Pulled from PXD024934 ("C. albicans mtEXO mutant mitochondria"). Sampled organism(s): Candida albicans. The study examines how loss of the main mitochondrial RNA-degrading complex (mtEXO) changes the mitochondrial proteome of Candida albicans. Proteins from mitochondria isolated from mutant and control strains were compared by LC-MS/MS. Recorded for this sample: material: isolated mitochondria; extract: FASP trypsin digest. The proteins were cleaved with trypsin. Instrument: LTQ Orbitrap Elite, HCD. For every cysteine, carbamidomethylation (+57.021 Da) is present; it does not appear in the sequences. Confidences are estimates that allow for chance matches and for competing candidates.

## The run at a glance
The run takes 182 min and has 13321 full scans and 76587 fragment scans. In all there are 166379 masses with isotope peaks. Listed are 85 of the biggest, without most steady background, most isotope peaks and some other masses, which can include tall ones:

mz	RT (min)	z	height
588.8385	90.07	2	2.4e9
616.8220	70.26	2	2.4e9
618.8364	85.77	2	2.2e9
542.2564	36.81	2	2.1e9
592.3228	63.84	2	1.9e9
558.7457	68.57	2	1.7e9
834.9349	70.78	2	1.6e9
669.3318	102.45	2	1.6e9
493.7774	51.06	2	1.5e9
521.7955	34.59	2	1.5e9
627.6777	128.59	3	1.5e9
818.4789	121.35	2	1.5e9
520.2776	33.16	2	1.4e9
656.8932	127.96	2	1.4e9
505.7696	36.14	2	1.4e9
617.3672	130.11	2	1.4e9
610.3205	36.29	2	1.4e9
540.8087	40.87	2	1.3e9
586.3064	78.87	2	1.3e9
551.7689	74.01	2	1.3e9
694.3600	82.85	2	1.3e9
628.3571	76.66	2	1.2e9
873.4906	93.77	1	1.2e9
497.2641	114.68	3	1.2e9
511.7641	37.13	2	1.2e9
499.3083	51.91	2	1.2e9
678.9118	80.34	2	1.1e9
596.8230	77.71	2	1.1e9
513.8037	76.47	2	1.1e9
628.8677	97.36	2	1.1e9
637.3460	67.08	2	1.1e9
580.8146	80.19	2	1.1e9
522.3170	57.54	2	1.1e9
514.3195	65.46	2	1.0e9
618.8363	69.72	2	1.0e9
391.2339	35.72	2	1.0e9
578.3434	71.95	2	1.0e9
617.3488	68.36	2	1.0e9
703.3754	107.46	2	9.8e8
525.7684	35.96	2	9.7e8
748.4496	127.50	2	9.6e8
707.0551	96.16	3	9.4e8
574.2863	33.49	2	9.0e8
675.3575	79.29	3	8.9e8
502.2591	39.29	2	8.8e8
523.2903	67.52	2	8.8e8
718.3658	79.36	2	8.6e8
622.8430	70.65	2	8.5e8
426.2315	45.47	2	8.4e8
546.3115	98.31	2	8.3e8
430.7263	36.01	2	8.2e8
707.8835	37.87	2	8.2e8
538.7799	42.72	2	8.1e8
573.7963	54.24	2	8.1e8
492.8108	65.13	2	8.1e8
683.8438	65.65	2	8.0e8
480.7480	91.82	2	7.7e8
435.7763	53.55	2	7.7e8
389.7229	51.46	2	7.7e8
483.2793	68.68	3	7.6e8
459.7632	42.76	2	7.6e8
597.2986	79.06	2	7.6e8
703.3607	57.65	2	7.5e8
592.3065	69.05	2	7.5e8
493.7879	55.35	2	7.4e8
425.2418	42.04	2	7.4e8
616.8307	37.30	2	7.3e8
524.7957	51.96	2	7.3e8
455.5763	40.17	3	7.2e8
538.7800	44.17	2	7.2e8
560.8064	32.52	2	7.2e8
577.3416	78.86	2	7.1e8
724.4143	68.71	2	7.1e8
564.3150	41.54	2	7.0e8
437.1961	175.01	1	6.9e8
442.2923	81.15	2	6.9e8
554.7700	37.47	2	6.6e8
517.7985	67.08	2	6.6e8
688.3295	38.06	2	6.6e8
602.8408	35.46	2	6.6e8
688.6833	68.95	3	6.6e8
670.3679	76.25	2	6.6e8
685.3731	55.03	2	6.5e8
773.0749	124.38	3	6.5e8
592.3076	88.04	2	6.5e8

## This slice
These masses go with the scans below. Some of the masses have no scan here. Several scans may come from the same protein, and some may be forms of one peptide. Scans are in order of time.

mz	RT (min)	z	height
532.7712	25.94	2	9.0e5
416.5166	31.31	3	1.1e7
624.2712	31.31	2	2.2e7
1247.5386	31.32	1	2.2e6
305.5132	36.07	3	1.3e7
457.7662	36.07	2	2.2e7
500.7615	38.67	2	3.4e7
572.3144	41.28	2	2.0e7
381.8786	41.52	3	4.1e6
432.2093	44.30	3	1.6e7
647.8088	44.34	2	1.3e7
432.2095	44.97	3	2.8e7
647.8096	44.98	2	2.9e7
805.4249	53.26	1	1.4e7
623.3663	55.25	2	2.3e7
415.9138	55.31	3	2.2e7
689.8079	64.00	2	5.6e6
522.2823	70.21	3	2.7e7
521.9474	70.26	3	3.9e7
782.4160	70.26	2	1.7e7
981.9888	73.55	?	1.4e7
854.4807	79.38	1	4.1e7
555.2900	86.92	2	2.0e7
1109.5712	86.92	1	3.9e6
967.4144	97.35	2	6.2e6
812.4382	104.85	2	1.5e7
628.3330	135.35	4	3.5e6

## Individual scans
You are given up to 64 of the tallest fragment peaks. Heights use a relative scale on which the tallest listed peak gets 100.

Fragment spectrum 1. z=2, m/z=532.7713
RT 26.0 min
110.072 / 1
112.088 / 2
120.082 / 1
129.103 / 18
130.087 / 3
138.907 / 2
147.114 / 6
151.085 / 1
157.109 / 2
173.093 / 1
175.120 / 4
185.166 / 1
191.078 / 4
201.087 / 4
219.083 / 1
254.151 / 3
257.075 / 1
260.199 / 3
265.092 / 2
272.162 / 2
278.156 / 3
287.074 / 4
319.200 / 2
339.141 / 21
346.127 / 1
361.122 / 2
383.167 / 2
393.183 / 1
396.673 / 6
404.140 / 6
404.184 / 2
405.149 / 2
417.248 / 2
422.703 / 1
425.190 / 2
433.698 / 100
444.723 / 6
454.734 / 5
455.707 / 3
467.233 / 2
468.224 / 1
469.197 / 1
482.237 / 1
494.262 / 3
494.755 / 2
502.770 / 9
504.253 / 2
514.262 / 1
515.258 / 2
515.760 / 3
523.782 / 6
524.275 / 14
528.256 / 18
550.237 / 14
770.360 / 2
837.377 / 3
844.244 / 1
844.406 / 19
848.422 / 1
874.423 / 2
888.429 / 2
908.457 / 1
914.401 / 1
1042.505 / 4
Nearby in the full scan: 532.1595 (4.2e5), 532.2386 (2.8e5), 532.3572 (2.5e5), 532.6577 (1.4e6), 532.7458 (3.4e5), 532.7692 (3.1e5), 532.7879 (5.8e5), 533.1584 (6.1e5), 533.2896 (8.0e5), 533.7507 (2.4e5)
Ion assignments: 147.114 (y1 +K), 278.156 (y2 +M), 393.183 (y3 +D), 837.377 (y7), 129.103 (y1-H2O), 130.087 (y1-NH3), 770.360 (b7-NH3)
First choice: VKTEDVDMK, weak
Source protein: AAA family ATPase (CDC48, Q59WG3), if the peptide is right

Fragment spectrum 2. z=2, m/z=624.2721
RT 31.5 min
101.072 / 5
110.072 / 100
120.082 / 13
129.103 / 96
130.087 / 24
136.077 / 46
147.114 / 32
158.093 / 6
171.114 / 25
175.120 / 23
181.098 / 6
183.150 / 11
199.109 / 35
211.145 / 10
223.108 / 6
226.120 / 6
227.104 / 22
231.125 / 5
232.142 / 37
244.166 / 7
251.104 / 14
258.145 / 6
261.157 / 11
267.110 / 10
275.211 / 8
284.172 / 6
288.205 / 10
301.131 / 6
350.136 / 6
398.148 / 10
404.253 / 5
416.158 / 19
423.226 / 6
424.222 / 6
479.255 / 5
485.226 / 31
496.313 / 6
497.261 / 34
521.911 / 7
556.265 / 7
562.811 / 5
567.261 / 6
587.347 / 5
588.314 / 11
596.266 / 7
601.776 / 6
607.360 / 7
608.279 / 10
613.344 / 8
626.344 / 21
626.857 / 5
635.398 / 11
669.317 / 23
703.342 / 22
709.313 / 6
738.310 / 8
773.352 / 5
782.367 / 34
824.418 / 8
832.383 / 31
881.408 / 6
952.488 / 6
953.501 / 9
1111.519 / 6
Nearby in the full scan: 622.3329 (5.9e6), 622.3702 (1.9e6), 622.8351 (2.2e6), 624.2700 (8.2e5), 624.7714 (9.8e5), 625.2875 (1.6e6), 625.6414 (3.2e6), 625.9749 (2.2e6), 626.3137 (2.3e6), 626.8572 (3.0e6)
Ion assignments: 175.120 (y1 +R), 232.142 (y2 +G), 588.314 (y5 +LQD), 703.342 (y6 +D), 832.383 (y7 +E), 485.226 (y8++ +H), 416.158 (b3 +DYH), 158.093 (y1-NH3), 398.148 (b3-H2O), 251.104 (a2), 101.072 (Imm-Q), 110.072 (Imm-H), 136.077 (Imm-Y)
First choice: DYHEDLQDGR, very strong
Source protein: Squalene synthase ERG9 (ERG9, A0A1D8PI71)

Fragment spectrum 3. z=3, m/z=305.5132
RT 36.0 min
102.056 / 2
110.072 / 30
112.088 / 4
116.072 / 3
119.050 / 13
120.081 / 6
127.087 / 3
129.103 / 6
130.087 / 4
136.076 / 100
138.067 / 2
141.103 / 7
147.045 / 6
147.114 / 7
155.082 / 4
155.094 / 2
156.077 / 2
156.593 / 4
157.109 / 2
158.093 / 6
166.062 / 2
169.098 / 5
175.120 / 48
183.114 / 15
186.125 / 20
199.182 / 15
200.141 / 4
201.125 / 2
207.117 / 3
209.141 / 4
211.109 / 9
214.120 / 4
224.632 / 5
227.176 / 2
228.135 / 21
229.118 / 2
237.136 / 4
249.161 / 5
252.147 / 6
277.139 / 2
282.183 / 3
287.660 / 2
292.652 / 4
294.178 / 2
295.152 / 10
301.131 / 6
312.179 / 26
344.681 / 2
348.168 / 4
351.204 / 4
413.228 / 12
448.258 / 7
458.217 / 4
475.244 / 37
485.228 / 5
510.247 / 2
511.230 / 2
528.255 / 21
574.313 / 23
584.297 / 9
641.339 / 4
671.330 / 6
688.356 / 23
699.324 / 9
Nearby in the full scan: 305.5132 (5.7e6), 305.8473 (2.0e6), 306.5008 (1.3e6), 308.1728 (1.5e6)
Ion assignments: 175.120 (y1 +R), 312.179 (y2 +H), 156.593 (y2++), 475.244 (y3 +Y), 574.313 (y4 +V), 287.660 (y4++), 688.356 (y5 +N), 344.681 (y5++), 227.176 (b2 +IL), 157.109 (y1-H2O), 158.093 (y1-NH3), 295.152 (y2-NH3), 458.217 (y3-NH3), 671.330 (y5-NH3), 199.182 (a2), 186.125 (int. NV-CO), 200.141 (int. LN-CO), 214.120 (int. NV), 228.135 (int. LN), 301.131 (int. YH), 110.072 (Imm-H), 112.088 (Imm-R-NH3), 136.076 (Imm-Y)
First choice: ILNVYHR, very strong
Source protein: Squalene synthase ERG9 (ERG9, A0A1D8PI71)

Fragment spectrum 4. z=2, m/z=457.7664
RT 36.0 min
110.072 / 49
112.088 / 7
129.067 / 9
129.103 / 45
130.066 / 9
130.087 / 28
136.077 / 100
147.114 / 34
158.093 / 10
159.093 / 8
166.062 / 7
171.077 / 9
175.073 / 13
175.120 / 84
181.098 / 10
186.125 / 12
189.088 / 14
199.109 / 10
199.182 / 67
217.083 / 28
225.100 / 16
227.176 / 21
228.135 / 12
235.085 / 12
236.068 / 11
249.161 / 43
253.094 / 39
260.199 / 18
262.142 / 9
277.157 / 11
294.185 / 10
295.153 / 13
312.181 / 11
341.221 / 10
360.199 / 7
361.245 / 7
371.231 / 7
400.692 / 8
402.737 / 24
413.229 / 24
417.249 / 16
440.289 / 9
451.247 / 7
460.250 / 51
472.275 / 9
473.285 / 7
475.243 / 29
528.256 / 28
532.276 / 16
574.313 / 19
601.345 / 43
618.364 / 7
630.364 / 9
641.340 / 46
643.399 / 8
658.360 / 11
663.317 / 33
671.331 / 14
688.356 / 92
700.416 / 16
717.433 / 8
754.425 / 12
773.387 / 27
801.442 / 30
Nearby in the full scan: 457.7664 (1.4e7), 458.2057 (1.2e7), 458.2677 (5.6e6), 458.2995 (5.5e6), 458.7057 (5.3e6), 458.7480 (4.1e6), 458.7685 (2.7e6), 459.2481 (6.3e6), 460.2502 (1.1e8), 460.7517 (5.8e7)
The same neutral mass as scan 3, in a different charge state and at about the same time. The peaks in common include scan 3's b2, y1, y2, y3, y4 and y5.
Ion assignments: 175.120 (y1 +R), 312.181 (y2 +H), 475.243 (y3 +Y), 574.313 (y4 +V), 688.356 (y5 +N), 801.442 (y6 +L), 227.176 (b2 +IL), 341.221 (b3 +N), 440.289 (b4 +V), 158.093 (y1-NH3), 295.153 (y2-NH3), 671.331 (y5-NH3), 199.182 (a2), 110.072 (Imm-H), 112.088 (Imm-R-NH3), 136.077 (Imm-Y)
First choice: ILNVYHR, very strong
Source protein: Squalene synthase ERG9 (ERG9, A0A1D8PI71)
Likely also present: TDVGALANR, charge 2, m/z 458.75; its peaks: 217.083 (b2), 360.199 (y3), 473.285 (y4), 601.345 (y6), 700.416 (y7)

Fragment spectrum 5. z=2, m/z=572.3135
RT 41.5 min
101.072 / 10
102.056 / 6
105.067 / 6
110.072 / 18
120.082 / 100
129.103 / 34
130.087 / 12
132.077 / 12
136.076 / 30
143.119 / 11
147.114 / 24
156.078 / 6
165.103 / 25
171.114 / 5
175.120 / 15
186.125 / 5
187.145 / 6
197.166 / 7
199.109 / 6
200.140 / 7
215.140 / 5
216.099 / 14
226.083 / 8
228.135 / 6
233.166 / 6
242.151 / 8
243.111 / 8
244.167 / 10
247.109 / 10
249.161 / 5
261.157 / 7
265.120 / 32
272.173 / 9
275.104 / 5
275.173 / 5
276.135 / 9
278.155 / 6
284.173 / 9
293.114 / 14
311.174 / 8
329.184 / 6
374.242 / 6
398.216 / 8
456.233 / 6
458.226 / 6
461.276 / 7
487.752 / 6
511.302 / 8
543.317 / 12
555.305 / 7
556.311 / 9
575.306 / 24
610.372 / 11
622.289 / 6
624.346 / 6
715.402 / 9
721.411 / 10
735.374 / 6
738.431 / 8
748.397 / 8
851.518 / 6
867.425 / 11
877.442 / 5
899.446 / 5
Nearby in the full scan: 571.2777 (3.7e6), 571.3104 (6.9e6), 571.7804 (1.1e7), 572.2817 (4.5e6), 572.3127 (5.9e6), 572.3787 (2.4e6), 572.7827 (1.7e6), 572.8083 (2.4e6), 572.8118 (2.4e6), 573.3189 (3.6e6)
Ion assignments: 147.114 (y1 +K), 284.173 (y2 +H), 398.216 (y3 +N), 511.302 (y4 +I), 610.372 (y5 +V), 738.431 (y6 +Q), 851.518 (y7 +I), 293.114 (b2 +EY), 129.103 (y1-H2O), 130.087 (y1-NH3), 721.411 (y6-NH3), 275.104 (b2-H2O), 102.056 (a1), 265.120 (a2), 101.072 (Imm-Q), 110.072 (Imm-H), 136.076 (Imm-Y)
First choice: EYIQVINHK, very strong
Source protein: Squalene synthase ERG9 (ERG9, A0A1D8PI71)

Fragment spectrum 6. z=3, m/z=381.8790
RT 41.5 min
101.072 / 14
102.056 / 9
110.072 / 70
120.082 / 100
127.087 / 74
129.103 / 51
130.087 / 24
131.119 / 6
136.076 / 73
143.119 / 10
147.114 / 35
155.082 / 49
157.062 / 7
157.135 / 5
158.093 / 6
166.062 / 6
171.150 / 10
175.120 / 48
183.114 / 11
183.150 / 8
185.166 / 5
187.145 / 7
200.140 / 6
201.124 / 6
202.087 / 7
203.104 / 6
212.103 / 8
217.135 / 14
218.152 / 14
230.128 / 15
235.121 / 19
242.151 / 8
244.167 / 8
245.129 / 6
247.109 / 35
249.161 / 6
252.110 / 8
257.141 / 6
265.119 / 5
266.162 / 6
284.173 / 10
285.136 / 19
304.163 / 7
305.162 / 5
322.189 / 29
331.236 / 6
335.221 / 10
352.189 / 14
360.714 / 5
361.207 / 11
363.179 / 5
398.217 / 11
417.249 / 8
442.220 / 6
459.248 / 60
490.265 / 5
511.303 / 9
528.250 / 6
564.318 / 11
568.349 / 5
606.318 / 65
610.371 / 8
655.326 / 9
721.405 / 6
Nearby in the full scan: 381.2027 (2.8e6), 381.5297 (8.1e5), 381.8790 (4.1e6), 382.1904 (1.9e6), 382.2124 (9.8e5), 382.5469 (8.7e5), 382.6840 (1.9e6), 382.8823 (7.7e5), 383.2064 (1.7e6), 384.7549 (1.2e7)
Same neutral mass as scan 5, in a different charge state and at about the same time. Shared peaks include scan 5's y1, y2, y3, y4 and y5.
Ion assignments: 147.114 (y1 +K), 284.173 (y2 +H), 398.217 (y3 +N), 511.303 (y4 +I), 610.371 (y5 +V), 129.103 (y1-H2O), 130.087 (y1-NH3), 266.162 (y2-H2O), 721.405 (y6-NH3), 361.207 (y6-NH3++), 102.056 (a1), 265.119 (a2), 101.072 (Imm-Q), 110.072 (Imm-H), 136.076 (Imm-Y)
First choice: EYIQVINHK, very strong
Source protein: Squalene synthase ERG9 (ERG9, A0A1D8PI71)

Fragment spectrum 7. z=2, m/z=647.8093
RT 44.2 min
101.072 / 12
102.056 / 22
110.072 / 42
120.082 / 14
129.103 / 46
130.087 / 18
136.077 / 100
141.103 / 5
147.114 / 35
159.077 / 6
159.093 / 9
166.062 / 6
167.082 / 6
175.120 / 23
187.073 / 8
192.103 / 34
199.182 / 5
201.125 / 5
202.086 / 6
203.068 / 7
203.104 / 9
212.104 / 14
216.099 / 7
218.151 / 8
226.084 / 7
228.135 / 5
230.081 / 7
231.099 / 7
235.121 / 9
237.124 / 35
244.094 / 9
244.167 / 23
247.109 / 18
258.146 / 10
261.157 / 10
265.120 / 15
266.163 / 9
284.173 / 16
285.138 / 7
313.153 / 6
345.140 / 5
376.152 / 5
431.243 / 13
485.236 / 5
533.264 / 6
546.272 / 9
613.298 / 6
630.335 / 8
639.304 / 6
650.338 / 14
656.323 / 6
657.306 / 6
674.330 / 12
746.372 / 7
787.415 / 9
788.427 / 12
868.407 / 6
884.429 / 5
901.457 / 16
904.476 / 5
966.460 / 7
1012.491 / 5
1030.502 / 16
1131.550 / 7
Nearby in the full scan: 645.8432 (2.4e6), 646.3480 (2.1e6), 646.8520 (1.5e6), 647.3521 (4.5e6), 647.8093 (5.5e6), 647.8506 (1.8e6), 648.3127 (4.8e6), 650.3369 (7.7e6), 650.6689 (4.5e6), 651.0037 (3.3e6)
Ion assignments: 147.114 (y1 +K), 284.173 (y2 +H), 431.243 (y3 +F), 546.272 (y4 +D), 674.330 (y5 +Q), 787.415 (y6 +L), 901.457 (y7 +N), 1030.502 (y8 +E), 1131.550 (y9 +T), 265.120 (b2 +YT), 129.103 (y1-H2O), 130.087 (y1-NH3), 266.163 (y2-H2O), 656.323 (y5-H2O), 657.306 (y5-NH3), 884.429 (y7-NH3), 1012.491 (y8-H2O), 247.109 (b2-H2O), 376.152 (b3-H2O), 237.124 (a2), 639.304 (p-NH3++), 203.104 (int. TE-CO), 216.099 (int. EN-CO), 226.084 (int. EN-H2O), 228.135 (int. NL), 231.099 (int. TE), 244.094 (int. EN), 285.138 (int. FH), 345.140 (int. TEN), 485.236 (int. ENLQ), 101.072 (Imm-Q), 102.056 (Imm-E), 110.072 (Imm-H), 120.082 (Imm-F), 136.077 (Imm-Y)
First choice: YTENLQDFHK, very strong
Source protein: Squalene synthase ERG9 (ERG9, A0A1D8PI71)

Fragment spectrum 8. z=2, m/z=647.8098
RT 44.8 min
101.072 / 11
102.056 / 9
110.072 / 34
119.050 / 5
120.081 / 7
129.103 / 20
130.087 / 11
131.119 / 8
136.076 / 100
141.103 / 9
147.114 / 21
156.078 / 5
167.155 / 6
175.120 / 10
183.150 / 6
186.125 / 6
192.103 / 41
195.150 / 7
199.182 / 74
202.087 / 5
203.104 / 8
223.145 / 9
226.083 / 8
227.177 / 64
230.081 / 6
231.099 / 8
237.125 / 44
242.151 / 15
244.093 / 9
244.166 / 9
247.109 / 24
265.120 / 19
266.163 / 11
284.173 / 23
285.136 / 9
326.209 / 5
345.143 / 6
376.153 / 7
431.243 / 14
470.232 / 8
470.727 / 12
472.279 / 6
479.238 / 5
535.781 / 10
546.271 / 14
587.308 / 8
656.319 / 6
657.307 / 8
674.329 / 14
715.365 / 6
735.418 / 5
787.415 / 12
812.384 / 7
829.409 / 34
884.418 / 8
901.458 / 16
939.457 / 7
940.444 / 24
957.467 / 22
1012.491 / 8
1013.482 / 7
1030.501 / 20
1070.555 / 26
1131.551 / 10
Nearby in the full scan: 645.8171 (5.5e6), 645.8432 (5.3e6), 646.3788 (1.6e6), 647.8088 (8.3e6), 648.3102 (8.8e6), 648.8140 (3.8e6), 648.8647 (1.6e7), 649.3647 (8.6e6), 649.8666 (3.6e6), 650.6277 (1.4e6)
The same precursor as scan 7. Recurring here: scan 7's y2, y3, y4, y5, y6, y7, y8 and y9.
Ion assignments: 147.114 (y1 +K), 284.173 (y2 +H), 431.243 (y3 +F), 546.271 (y4 +D), 674.329 (y5 +Q), 787.415 (y6 +L), 901.458 (y7 +N), 1030.501 (y8 +E), 1131.551 (y9 +T), 265.120 (b2 +YT), 129.103 (y1-H2O), 130.087 (y1-NH3), 266.163 (y2-H2O), 656.319 (y5-H2O), 657.307 (y5-NH3), 1012.491 (y8-H2O), 1013.482 (y8-NH3), 247.109 (b2-H2O), 376.153 (b3-H2O), 237.125 (a2), 203.104 (int. TE-CO), 226.083 (int. EN-H2O), 231.099 (int. TE), 242.151 (int. LQ), 244.093 (int. EN), 285.136 (int. FH), 345.143 (int. TEN), 101.072 (Imm-Q), 102.056 (Imm-E), 110.072 (Imm-H), 120.081 (Imm-F), 136.076 (Imm-Y)
First choice: YTENLQDFHK, very strong
Source protein: Squalene synthase ERG9 (ERG9, A0A1D8PI71)

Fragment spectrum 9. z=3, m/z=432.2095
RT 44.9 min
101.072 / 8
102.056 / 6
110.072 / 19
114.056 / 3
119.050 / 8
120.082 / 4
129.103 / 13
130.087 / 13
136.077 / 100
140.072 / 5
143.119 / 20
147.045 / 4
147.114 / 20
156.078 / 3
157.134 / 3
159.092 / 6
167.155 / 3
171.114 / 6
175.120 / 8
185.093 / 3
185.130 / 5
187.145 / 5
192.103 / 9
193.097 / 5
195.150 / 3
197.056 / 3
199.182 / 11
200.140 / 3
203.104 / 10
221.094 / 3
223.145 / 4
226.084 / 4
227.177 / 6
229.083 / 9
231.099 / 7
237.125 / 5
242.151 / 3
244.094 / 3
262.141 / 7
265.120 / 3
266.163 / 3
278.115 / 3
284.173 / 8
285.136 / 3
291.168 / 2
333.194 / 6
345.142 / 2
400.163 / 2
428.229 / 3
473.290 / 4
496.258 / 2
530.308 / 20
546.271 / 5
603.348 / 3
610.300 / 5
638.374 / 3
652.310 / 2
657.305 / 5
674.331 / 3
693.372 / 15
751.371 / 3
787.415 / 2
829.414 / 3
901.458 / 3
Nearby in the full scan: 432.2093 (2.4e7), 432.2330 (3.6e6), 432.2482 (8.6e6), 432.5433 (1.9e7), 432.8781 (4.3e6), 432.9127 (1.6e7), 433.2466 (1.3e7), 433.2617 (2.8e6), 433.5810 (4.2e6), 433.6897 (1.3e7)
Same neutral mass as scan 8, in a different charge state and at about the same time. Shared peaks include scan 8's b2, y1, y2, y4, y5, y6 and y7.
Ion assignments: 147.114 (y1 +K), 284.173 (y2 +H), 546.271 (y4 +DF), 674.331 (y5 +Q), 787.415 (y6 +L), 901.458 (y7 +N), 265.120 (b2 +YT), 129.103 (y1-H2O), 130.087 (y1-NH3), 266.163 (y2-H2O), 657.305 (y5-NH3), 237.125 (a2), 203.104 (int. TE-CO), 226.084 (int. EN-H2O), 231.099 (int. TE), 242.151 (int. LQ), 244.094 (int. EN), 285.136 (int. FH), 345.142 (int. TEN), 400.163 (int. DFH), 101.072 (Imm-Q), 102.056 (Imm-E), 110.072 (Imm-H), 120.082 (Imm-F), 136.077 (Imm-Y)
First choice: YTENLQDFHK, very strong
Source protein: Squalene synthase ERG9 (ERG9, A0A1D8PI71)

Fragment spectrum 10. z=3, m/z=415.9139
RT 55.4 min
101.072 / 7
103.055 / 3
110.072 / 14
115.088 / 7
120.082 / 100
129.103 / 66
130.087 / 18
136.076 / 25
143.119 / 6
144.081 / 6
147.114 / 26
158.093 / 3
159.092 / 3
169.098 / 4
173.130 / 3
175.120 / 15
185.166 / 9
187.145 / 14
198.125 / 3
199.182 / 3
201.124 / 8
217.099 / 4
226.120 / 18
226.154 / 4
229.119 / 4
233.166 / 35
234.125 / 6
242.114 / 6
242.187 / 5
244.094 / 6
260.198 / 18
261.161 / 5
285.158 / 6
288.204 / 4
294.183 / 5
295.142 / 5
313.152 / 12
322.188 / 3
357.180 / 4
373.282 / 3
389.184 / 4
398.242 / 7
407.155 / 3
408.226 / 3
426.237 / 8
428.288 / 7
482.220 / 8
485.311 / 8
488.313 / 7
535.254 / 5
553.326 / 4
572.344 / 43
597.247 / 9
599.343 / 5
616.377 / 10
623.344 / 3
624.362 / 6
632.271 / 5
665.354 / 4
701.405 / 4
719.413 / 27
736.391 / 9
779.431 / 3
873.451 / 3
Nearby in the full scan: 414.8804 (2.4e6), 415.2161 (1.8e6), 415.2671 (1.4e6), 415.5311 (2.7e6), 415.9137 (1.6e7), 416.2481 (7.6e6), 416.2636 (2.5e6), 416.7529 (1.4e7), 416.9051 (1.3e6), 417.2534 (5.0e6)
Ion assignments: 147.114 (y1 +K), 260.198 (y2 +I), 373.282 (y3 +I), 187.145 (y3++), 488.313 (y4 +D), 779.431 (y6 +YQ), 242.187 (b2 +LK), 873.451 (b7), 129.103 (y1-H2O), 130.087 (y1-NH3), 599.343 (y5-NH3), 101.072 (Imm-Q), 136.076 (Imm-Y)
First choice: LKPQYQDIIK, very strong
Source protein: Squalene synthase ERG9 (ERG9, A0A1D8PI71)

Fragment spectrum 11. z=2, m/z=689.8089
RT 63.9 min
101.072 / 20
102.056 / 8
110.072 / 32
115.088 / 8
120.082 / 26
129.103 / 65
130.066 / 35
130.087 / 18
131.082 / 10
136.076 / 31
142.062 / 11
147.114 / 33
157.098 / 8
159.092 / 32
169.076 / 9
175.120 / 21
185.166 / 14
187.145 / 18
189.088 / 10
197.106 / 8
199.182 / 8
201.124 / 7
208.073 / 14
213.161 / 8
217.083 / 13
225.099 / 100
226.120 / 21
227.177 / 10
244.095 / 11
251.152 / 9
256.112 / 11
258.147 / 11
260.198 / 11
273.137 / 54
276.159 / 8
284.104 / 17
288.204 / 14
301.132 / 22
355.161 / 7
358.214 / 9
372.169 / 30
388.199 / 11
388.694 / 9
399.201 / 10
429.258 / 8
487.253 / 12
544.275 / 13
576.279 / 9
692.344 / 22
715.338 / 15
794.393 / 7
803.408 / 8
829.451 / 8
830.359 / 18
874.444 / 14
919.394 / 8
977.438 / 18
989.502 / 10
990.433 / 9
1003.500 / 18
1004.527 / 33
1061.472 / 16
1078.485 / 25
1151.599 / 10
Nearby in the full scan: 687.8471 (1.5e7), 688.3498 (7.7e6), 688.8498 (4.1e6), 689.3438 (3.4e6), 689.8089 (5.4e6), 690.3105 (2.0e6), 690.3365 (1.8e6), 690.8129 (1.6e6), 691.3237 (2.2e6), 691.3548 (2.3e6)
Ion assignments: 147.114 (y1 +K), 276.159 (y2 +E), 487.253 (y4 +PN), 544.275 (y5 +G), 715.338 (y7 +GN), 977.438 (y9 +FD), 1078.485 (y10 +T), 301.132 (b2 +NW), 129.103 (y1-H2O), 130.087 (y1-NH3), 258.147 (y2-H2O), 284.104 (b2-NH3), 273.137 (a2), 102.056 (Imm-E), 120.082 (Imm-F), 159.092 (Imm-W)
First choice: NWTFDGNGPNEK, very strong
Source protein: Squalene synthase ERG9 (ERG9, A0A1D8PI71)

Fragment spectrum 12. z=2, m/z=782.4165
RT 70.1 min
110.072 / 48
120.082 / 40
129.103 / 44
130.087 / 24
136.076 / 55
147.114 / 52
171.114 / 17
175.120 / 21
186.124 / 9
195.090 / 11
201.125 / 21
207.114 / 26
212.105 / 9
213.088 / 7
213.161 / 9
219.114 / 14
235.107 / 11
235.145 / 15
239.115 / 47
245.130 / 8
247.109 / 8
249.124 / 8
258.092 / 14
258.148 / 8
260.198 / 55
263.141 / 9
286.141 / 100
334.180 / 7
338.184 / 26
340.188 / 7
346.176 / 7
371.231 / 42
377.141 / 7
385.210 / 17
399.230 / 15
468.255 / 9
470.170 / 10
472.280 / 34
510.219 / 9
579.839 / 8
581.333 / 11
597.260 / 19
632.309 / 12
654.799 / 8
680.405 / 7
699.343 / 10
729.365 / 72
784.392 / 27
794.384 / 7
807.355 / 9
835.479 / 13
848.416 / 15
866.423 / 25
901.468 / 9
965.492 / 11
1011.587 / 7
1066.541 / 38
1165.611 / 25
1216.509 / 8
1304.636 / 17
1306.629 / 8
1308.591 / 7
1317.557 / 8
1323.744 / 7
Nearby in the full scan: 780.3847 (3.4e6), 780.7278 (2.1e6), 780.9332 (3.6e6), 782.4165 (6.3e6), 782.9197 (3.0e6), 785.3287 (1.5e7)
Ion assignments: 147.114 (y1 +K), 260.198 (y2 +I), 472.280 (y4 +PD), 632.309 (y5 +C), 729.365 (y6 +P), 866.423 (y7 +H), 965.492 (y8 +V), 1066.541 (y9 +T), 1165.611 (y10 +V), 171.114 (b2 +LG), 286.141 (b3 +D), 399.230 (b4 +I), 835.479 (b8), 1304.636 (b12), 129.103 (y1-H2O), 130.087 (y1-NH3), 848.416 (y7-H2O), 581.333 (b6-H2O), 680.405 (b7-H2O), 258.148 (a3), 371.231 (a4), 201.125 (int. VT), 213.088 (int. PD), 213.161 (int. IV), 258.092 (int. PC), 338.184 (int. TVH), 385.210 (int. GDIV), 470.170 (int. PCPD), 110.072 (Imm-H)
First choice: LGDIVTVHPCPDIK, very strong
Source protein: AAA family ATPase (CDC48, Q59WG3)

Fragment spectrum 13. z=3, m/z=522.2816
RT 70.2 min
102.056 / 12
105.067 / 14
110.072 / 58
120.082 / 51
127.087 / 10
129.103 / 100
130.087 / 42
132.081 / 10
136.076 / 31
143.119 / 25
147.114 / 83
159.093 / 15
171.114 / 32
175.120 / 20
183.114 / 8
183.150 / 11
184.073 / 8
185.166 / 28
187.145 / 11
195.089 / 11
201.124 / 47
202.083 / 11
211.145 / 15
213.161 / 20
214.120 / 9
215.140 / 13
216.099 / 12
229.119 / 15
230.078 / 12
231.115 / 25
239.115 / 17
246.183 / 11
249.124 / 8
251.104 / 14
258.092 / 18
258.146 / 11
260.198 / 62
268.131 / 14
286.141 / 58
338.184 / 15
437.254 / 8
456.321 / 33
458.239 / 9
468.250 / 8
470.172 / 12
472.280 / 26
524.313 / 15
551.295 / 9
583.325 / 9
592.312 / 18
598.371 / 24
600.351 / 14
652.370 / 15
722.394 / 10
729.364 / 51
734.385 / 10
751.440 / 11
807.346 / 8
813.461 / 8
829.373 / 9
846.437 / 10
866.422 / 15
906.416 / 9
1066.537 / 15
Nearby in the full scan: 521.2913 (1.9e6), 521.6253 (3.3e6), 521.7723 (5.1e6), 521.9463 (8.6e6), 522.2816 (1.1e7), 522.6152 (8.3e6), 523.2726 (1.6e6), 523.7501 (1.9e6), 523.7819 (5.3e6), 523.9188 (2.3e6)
Ion assignments: 147.114 (y1 +K), 260.198 (y2 +I), 472.280 (y4 +PD), 729.364 (y6 +PC), 866.422 (y7 +H), 1066.537 (y9 +TV), 171.114 (b2 +LG), 286.141 (b3 +D), 129.103 (y1-H2O), 130.087 (y1-NH3), 268.131 (b3-H2O), 143.119 (a2), 258.146 (a3), 338.184 (int. TVH), 437.254 (int. VTVH), 470.172 (int. PCPD), 110.072 (Imm-H)
First choice: LGDIVTVHPCPDIK via the M+1 peak, very strong
Source protein: AAA family ATPase (CDC48, Q59WG3)

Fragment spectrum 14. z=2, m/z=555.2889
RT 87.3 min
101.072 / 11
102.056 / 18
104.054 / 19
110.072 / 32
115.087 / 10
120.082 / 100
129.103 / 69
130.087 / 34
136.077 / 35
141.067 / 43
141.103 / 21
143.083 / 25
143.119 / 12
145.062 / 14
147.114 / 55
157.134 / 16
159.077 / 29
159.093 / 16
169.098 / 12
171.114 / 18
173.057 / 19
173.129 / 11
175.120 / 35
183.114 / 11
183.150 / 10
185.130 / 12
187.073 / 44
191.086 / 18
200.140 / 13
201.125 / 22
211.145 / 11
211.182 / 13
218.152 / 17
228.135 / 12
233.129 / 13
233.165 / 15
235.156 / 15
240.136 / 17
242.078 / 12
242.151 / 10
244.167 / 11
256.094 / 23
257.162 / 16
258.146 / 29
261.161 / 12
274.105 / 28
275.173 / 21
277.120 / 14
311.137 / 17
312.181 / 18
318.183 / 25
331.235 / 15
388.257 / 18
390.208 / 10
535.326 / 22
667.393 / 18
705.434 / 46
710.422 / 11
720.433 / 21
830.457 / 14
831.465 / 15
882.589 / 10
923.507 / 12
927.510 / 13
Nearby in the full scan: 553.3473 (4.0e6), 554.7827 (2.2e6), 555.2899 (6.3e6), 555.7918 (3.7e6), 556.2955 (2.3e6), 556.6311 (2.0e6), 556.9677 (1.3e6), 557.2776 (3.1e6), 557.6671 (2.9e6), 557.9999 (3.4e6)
Ion assignments: 147.114 (y1 +K), 275.173 (y2 +Q), 388.257 (y3 +L), 535.326 (y4 +F), 705.434 (y6 +GL), 923.507 (y8 +SM), 187.073 (b2 +AD), 274.105 (b3 +S), 129.103 (y1-H2O), 130.087 (y1-NH3), 257.162 (y2-H2O), 258.146 (y2-NH3), 256.094 (b3-H2O), 159.077 (a2), 318.183 (int. GLF), 101.072 (Imm-Q), 104.054 (Imm-M), 120.082 (Imm-F)
First choice: ADSMGLFLQK, very strong
Source protein: Squalene synthase ERG9 (ERG9, A0A1D8PI71)

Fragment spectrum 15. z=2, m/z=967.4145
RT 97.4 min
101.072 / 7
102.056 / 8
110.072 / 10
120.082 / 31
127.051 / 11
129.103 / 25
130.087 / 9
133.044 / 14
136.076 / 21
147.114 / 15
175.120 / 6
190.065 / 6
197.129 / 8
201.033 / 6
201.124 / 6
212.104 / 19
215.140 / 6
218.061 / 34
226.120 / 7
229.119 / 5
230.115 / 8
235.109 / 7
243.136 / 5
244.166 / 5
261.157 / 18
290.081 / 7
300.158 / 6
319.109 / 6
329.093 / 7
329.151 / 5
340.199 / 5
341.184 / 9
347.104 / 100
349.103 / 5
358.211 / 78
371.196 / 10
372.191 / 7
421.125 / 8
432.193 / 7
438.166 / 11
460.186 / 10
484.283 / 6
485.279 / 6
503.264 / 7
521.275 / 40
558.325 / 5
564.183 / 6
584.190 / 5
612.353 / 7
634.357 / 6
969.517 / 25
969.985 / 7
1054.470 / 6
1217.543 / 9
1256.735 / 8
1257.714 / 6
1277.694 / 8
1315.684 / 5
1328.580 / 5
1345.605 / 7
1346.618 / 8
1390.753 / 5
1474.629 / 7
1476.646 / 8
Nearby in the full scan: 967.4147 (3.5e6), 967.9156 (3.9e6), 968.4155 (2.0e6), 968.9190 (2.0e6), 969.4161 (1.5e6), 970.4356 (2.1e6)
Ion assignments: 147.114 (y1 +K), 261.157 (y2 +N), 358.211 (y3 +P), 521.275 (y4 +Y), 634.357 (y5 +I), 1054.470 (y8 +CEM), 1217.543 (y9 +Y), 1345.605 (y10 +Q), 1474.629 (y11 +E), 218.061 (b2 +CG), 347.104 (b3 +E), 460.186 (b4 +I), 129.103 (y1-H2O), 130.087 (y1-NH3), 340.199 (y3-H2O), 341.184 (y3-NH3), 503.264 (y4-H2O), 1328.580 (y10-NH3), 329.093 (b3-H2O), 133.044 (a1), 190.065 (a2), 319.109 (a3), 432.193 (a4), 212.104 (int. PN), 215.140 (int. EI-CO), 243.136 (int. EI), 290.081 (int. CE), 300.158 (int. GEI), 371.196 (int. IEQ), 421.125 (int. CEM), 584.190 (int. YCEM), 101.072 (Imm-Q), 102.056 (Imm-E), 136.076 (Imm-Y), 1346.618 (y10 isotope)
First choice: CGEIEQYCEMIYPNK, very strong
Source protein: Squalene synthase ERG9 (ERG9, A0A1D8PI71)

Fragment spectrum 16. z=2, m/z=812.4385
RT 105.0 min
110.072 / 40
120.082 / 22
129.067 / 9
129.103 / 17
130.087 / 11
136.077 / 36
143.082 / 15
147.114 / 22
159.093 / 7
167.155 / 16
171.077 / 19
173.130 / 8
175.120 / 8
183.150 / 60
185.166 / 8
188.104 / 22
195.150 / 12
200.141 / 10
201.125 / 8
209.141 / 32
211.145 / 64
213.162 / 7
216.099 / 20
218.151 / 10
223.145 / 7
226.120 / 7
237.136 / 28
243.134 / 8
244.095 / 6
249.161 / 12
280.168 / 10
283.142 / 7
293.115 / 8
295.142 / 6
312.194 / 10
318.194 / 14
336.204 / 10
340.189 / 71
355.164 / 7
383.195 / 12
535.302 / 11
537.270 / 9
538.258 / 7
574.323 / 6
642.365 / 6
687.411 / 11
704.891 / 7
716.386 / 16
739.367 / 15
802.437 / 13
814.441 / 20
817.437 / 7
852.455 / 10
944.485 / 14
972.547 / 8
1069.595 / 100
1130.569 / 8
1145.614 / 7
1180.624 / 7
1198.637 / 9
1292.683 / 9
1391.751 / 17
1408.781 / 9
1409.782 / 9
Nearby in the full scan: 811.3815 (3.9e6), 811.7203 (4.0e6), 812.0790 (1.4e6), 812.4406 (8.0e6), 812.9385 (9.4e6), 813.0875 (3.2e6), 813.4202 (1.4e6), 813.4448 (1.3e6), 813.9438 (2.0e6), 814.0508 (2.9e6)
Ion assignments: 147.114 (y1 +K), 218.151 (y2 +A), 574.323 (y5 +NEI), 687.411 (y6 +L), 802.437 (y7 +D), 972.547 (y9 +GL), 1069.595 (y10 +P), 535.302 (y10++), 1198.637 (y11 +E), 1408.781 (y13 +PL), 704.891 (y13++), 216.099 (b2 +NT), 129.103 (y1-H2O), 130.087 (y1-NH3), 200.141 (y2-H2O), 201.125 (y2-NH3), 1180.624 (y11-H2O), 1391.751 (y13-NH3), 295.142 (b3-H2O), 537.270 (b5-H2O), 538.258 (b5-NH3), 188.104 (a2), 312.194 (int. TPL), 340.189 (int. PLE), 383.195 (int. PGLD), 1409.782 (y13 isotope)
First choice: NTPLEPGLDLNEIAK, very strong
Source protein: AAA family ATPase (CDC48, Q59WG3)

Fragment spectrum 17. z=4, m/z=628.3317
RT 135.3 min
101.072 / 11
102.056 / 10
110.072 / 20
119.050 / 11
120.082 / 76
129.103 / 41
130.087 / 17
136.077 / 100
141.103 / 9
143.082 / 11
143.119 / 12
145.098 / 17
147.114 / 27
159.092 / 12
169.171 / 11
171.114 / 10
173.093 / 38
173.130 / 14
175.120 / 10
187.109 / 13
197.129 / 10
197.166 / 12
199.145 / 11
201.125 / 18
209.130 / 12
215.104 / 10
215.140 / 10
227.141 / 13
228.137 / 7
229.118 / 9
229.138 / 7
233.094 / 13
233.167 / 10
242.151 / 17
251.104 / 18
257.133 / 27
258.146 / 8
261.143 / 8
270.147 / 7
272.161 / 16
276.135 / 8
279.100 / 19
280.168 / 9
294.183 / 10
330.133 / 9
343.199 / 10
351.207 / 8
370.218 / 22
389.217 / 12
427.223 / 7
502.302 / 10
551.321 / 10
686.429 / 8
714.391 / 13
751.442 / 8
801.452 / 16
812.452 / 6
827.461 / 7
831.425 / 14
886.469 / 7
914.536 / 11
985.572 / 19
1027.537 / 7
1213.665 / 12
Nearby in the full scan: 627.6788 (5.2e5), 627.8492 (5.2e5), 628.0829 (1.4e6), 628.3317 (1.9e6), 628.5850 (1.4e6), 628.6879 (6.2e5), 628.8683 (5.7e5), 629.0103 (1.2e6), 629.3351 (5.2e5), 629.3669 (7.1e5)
Ion assignments: 147.114 (y1 +K), 294.183 (y2 +F), 551.321 (y5 +SGL), 751.442 (y7 +TV), 1213.665 (y11), 279.100 (b2 +YD), 129.103 (y1-H2O), 130.087 (y1-NH3), 251.104 (a2), 258.146 (int. SGL), 330.133 (int. DVD), 101.072 (Imm-Q), 110.072 (Imm-H), 120.082 (Imm-F), 136.077 (Imm-Y)
First choice: YDVDLFQSSLKPDIHTVSGLFK via the M+1 peak, strong; or YDVDLFQ[Deamidated]SSLKPDIHTVSGLFK, very weak
Source protein: Bem3p (BEM3, A0A1D8PLJ2)

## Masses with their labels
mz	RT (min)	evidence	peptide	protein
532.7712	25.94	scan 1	VKTEDVDMK (uncertain)	CDC48, if the peptide is right
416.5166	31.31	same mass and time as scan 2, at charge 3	DYHEDLQDGR	ERG9
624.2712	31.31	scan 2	DYHEDLQDGR	ERG9
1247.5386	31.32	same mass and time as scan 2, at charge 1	DYHEDLQDGR	ERG9
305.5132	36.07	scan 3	ILNVYHR	ERG9
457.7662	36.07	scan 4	ILNVYHR	ERG9
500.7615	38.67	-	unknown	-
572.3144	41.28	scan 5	EYIQVINHK	ERG9
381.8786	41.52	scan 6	EYIQVINHK	ERG9
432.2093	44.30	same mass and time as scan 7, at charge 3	YTENLQDFHK	ERG9
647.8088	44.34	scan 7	YTENLQDFHK	ERG9
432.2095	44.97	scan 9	YTENLQDFHK	ERG9
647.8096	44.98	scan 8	YTENLQDFHK	ERG9
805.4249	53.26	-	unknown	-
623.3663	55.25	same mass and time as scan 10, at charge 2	LKPQYQDIIK	ERG9
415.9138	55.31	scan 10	LKPQYQDIIK	ERG9
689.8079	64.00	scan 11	NWTFDGNGPNEK	ERG9
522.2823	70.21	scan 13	LGDIVTVHPCPDIK via the M+1 peak	CDC48
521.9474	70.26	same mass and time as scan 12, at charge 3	LGDIVTVHPCPDIK	CDC48
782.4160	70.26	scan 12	LGDIVTVHPCPDIK	CDC48
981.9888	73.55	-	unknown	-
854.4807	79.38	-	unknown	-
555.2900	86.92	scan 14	ADSMGLFLQK	ERG9
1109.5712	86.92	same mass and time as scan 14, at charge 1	ADSMGLFLQK	ERG9
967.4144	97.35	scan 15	CGEIEQYCEMIYPNK	ERG9
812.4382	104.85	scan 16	NTPLEPGLDLNEIAK	CDC48
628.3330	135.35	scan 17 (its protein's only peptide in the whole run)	YDVDLFQSSLKPDIHTVSGLFK via the M+1 peak	BEM3 (rests on one peptide)

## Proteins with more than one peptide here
- Scans 2, 3, 4, 5, 6, 7, 8, 9, 10, 11, 14 and 15: 8 peptides of Squalene synthase ERG9 (ERG9, A0A1D8PI71). These scans cover residues 107-118, 129-145, 212-221, 227-236, 247-256, 351-359 and 374-388 of its 448 residues.
- Scans 12, 13 and 16: 2 peptides of AAA family ATPase (CDC48, Q59WG3). These scans cover residues 107-120 and 674-688 of its 826 residues. Scan 1 may belong here too.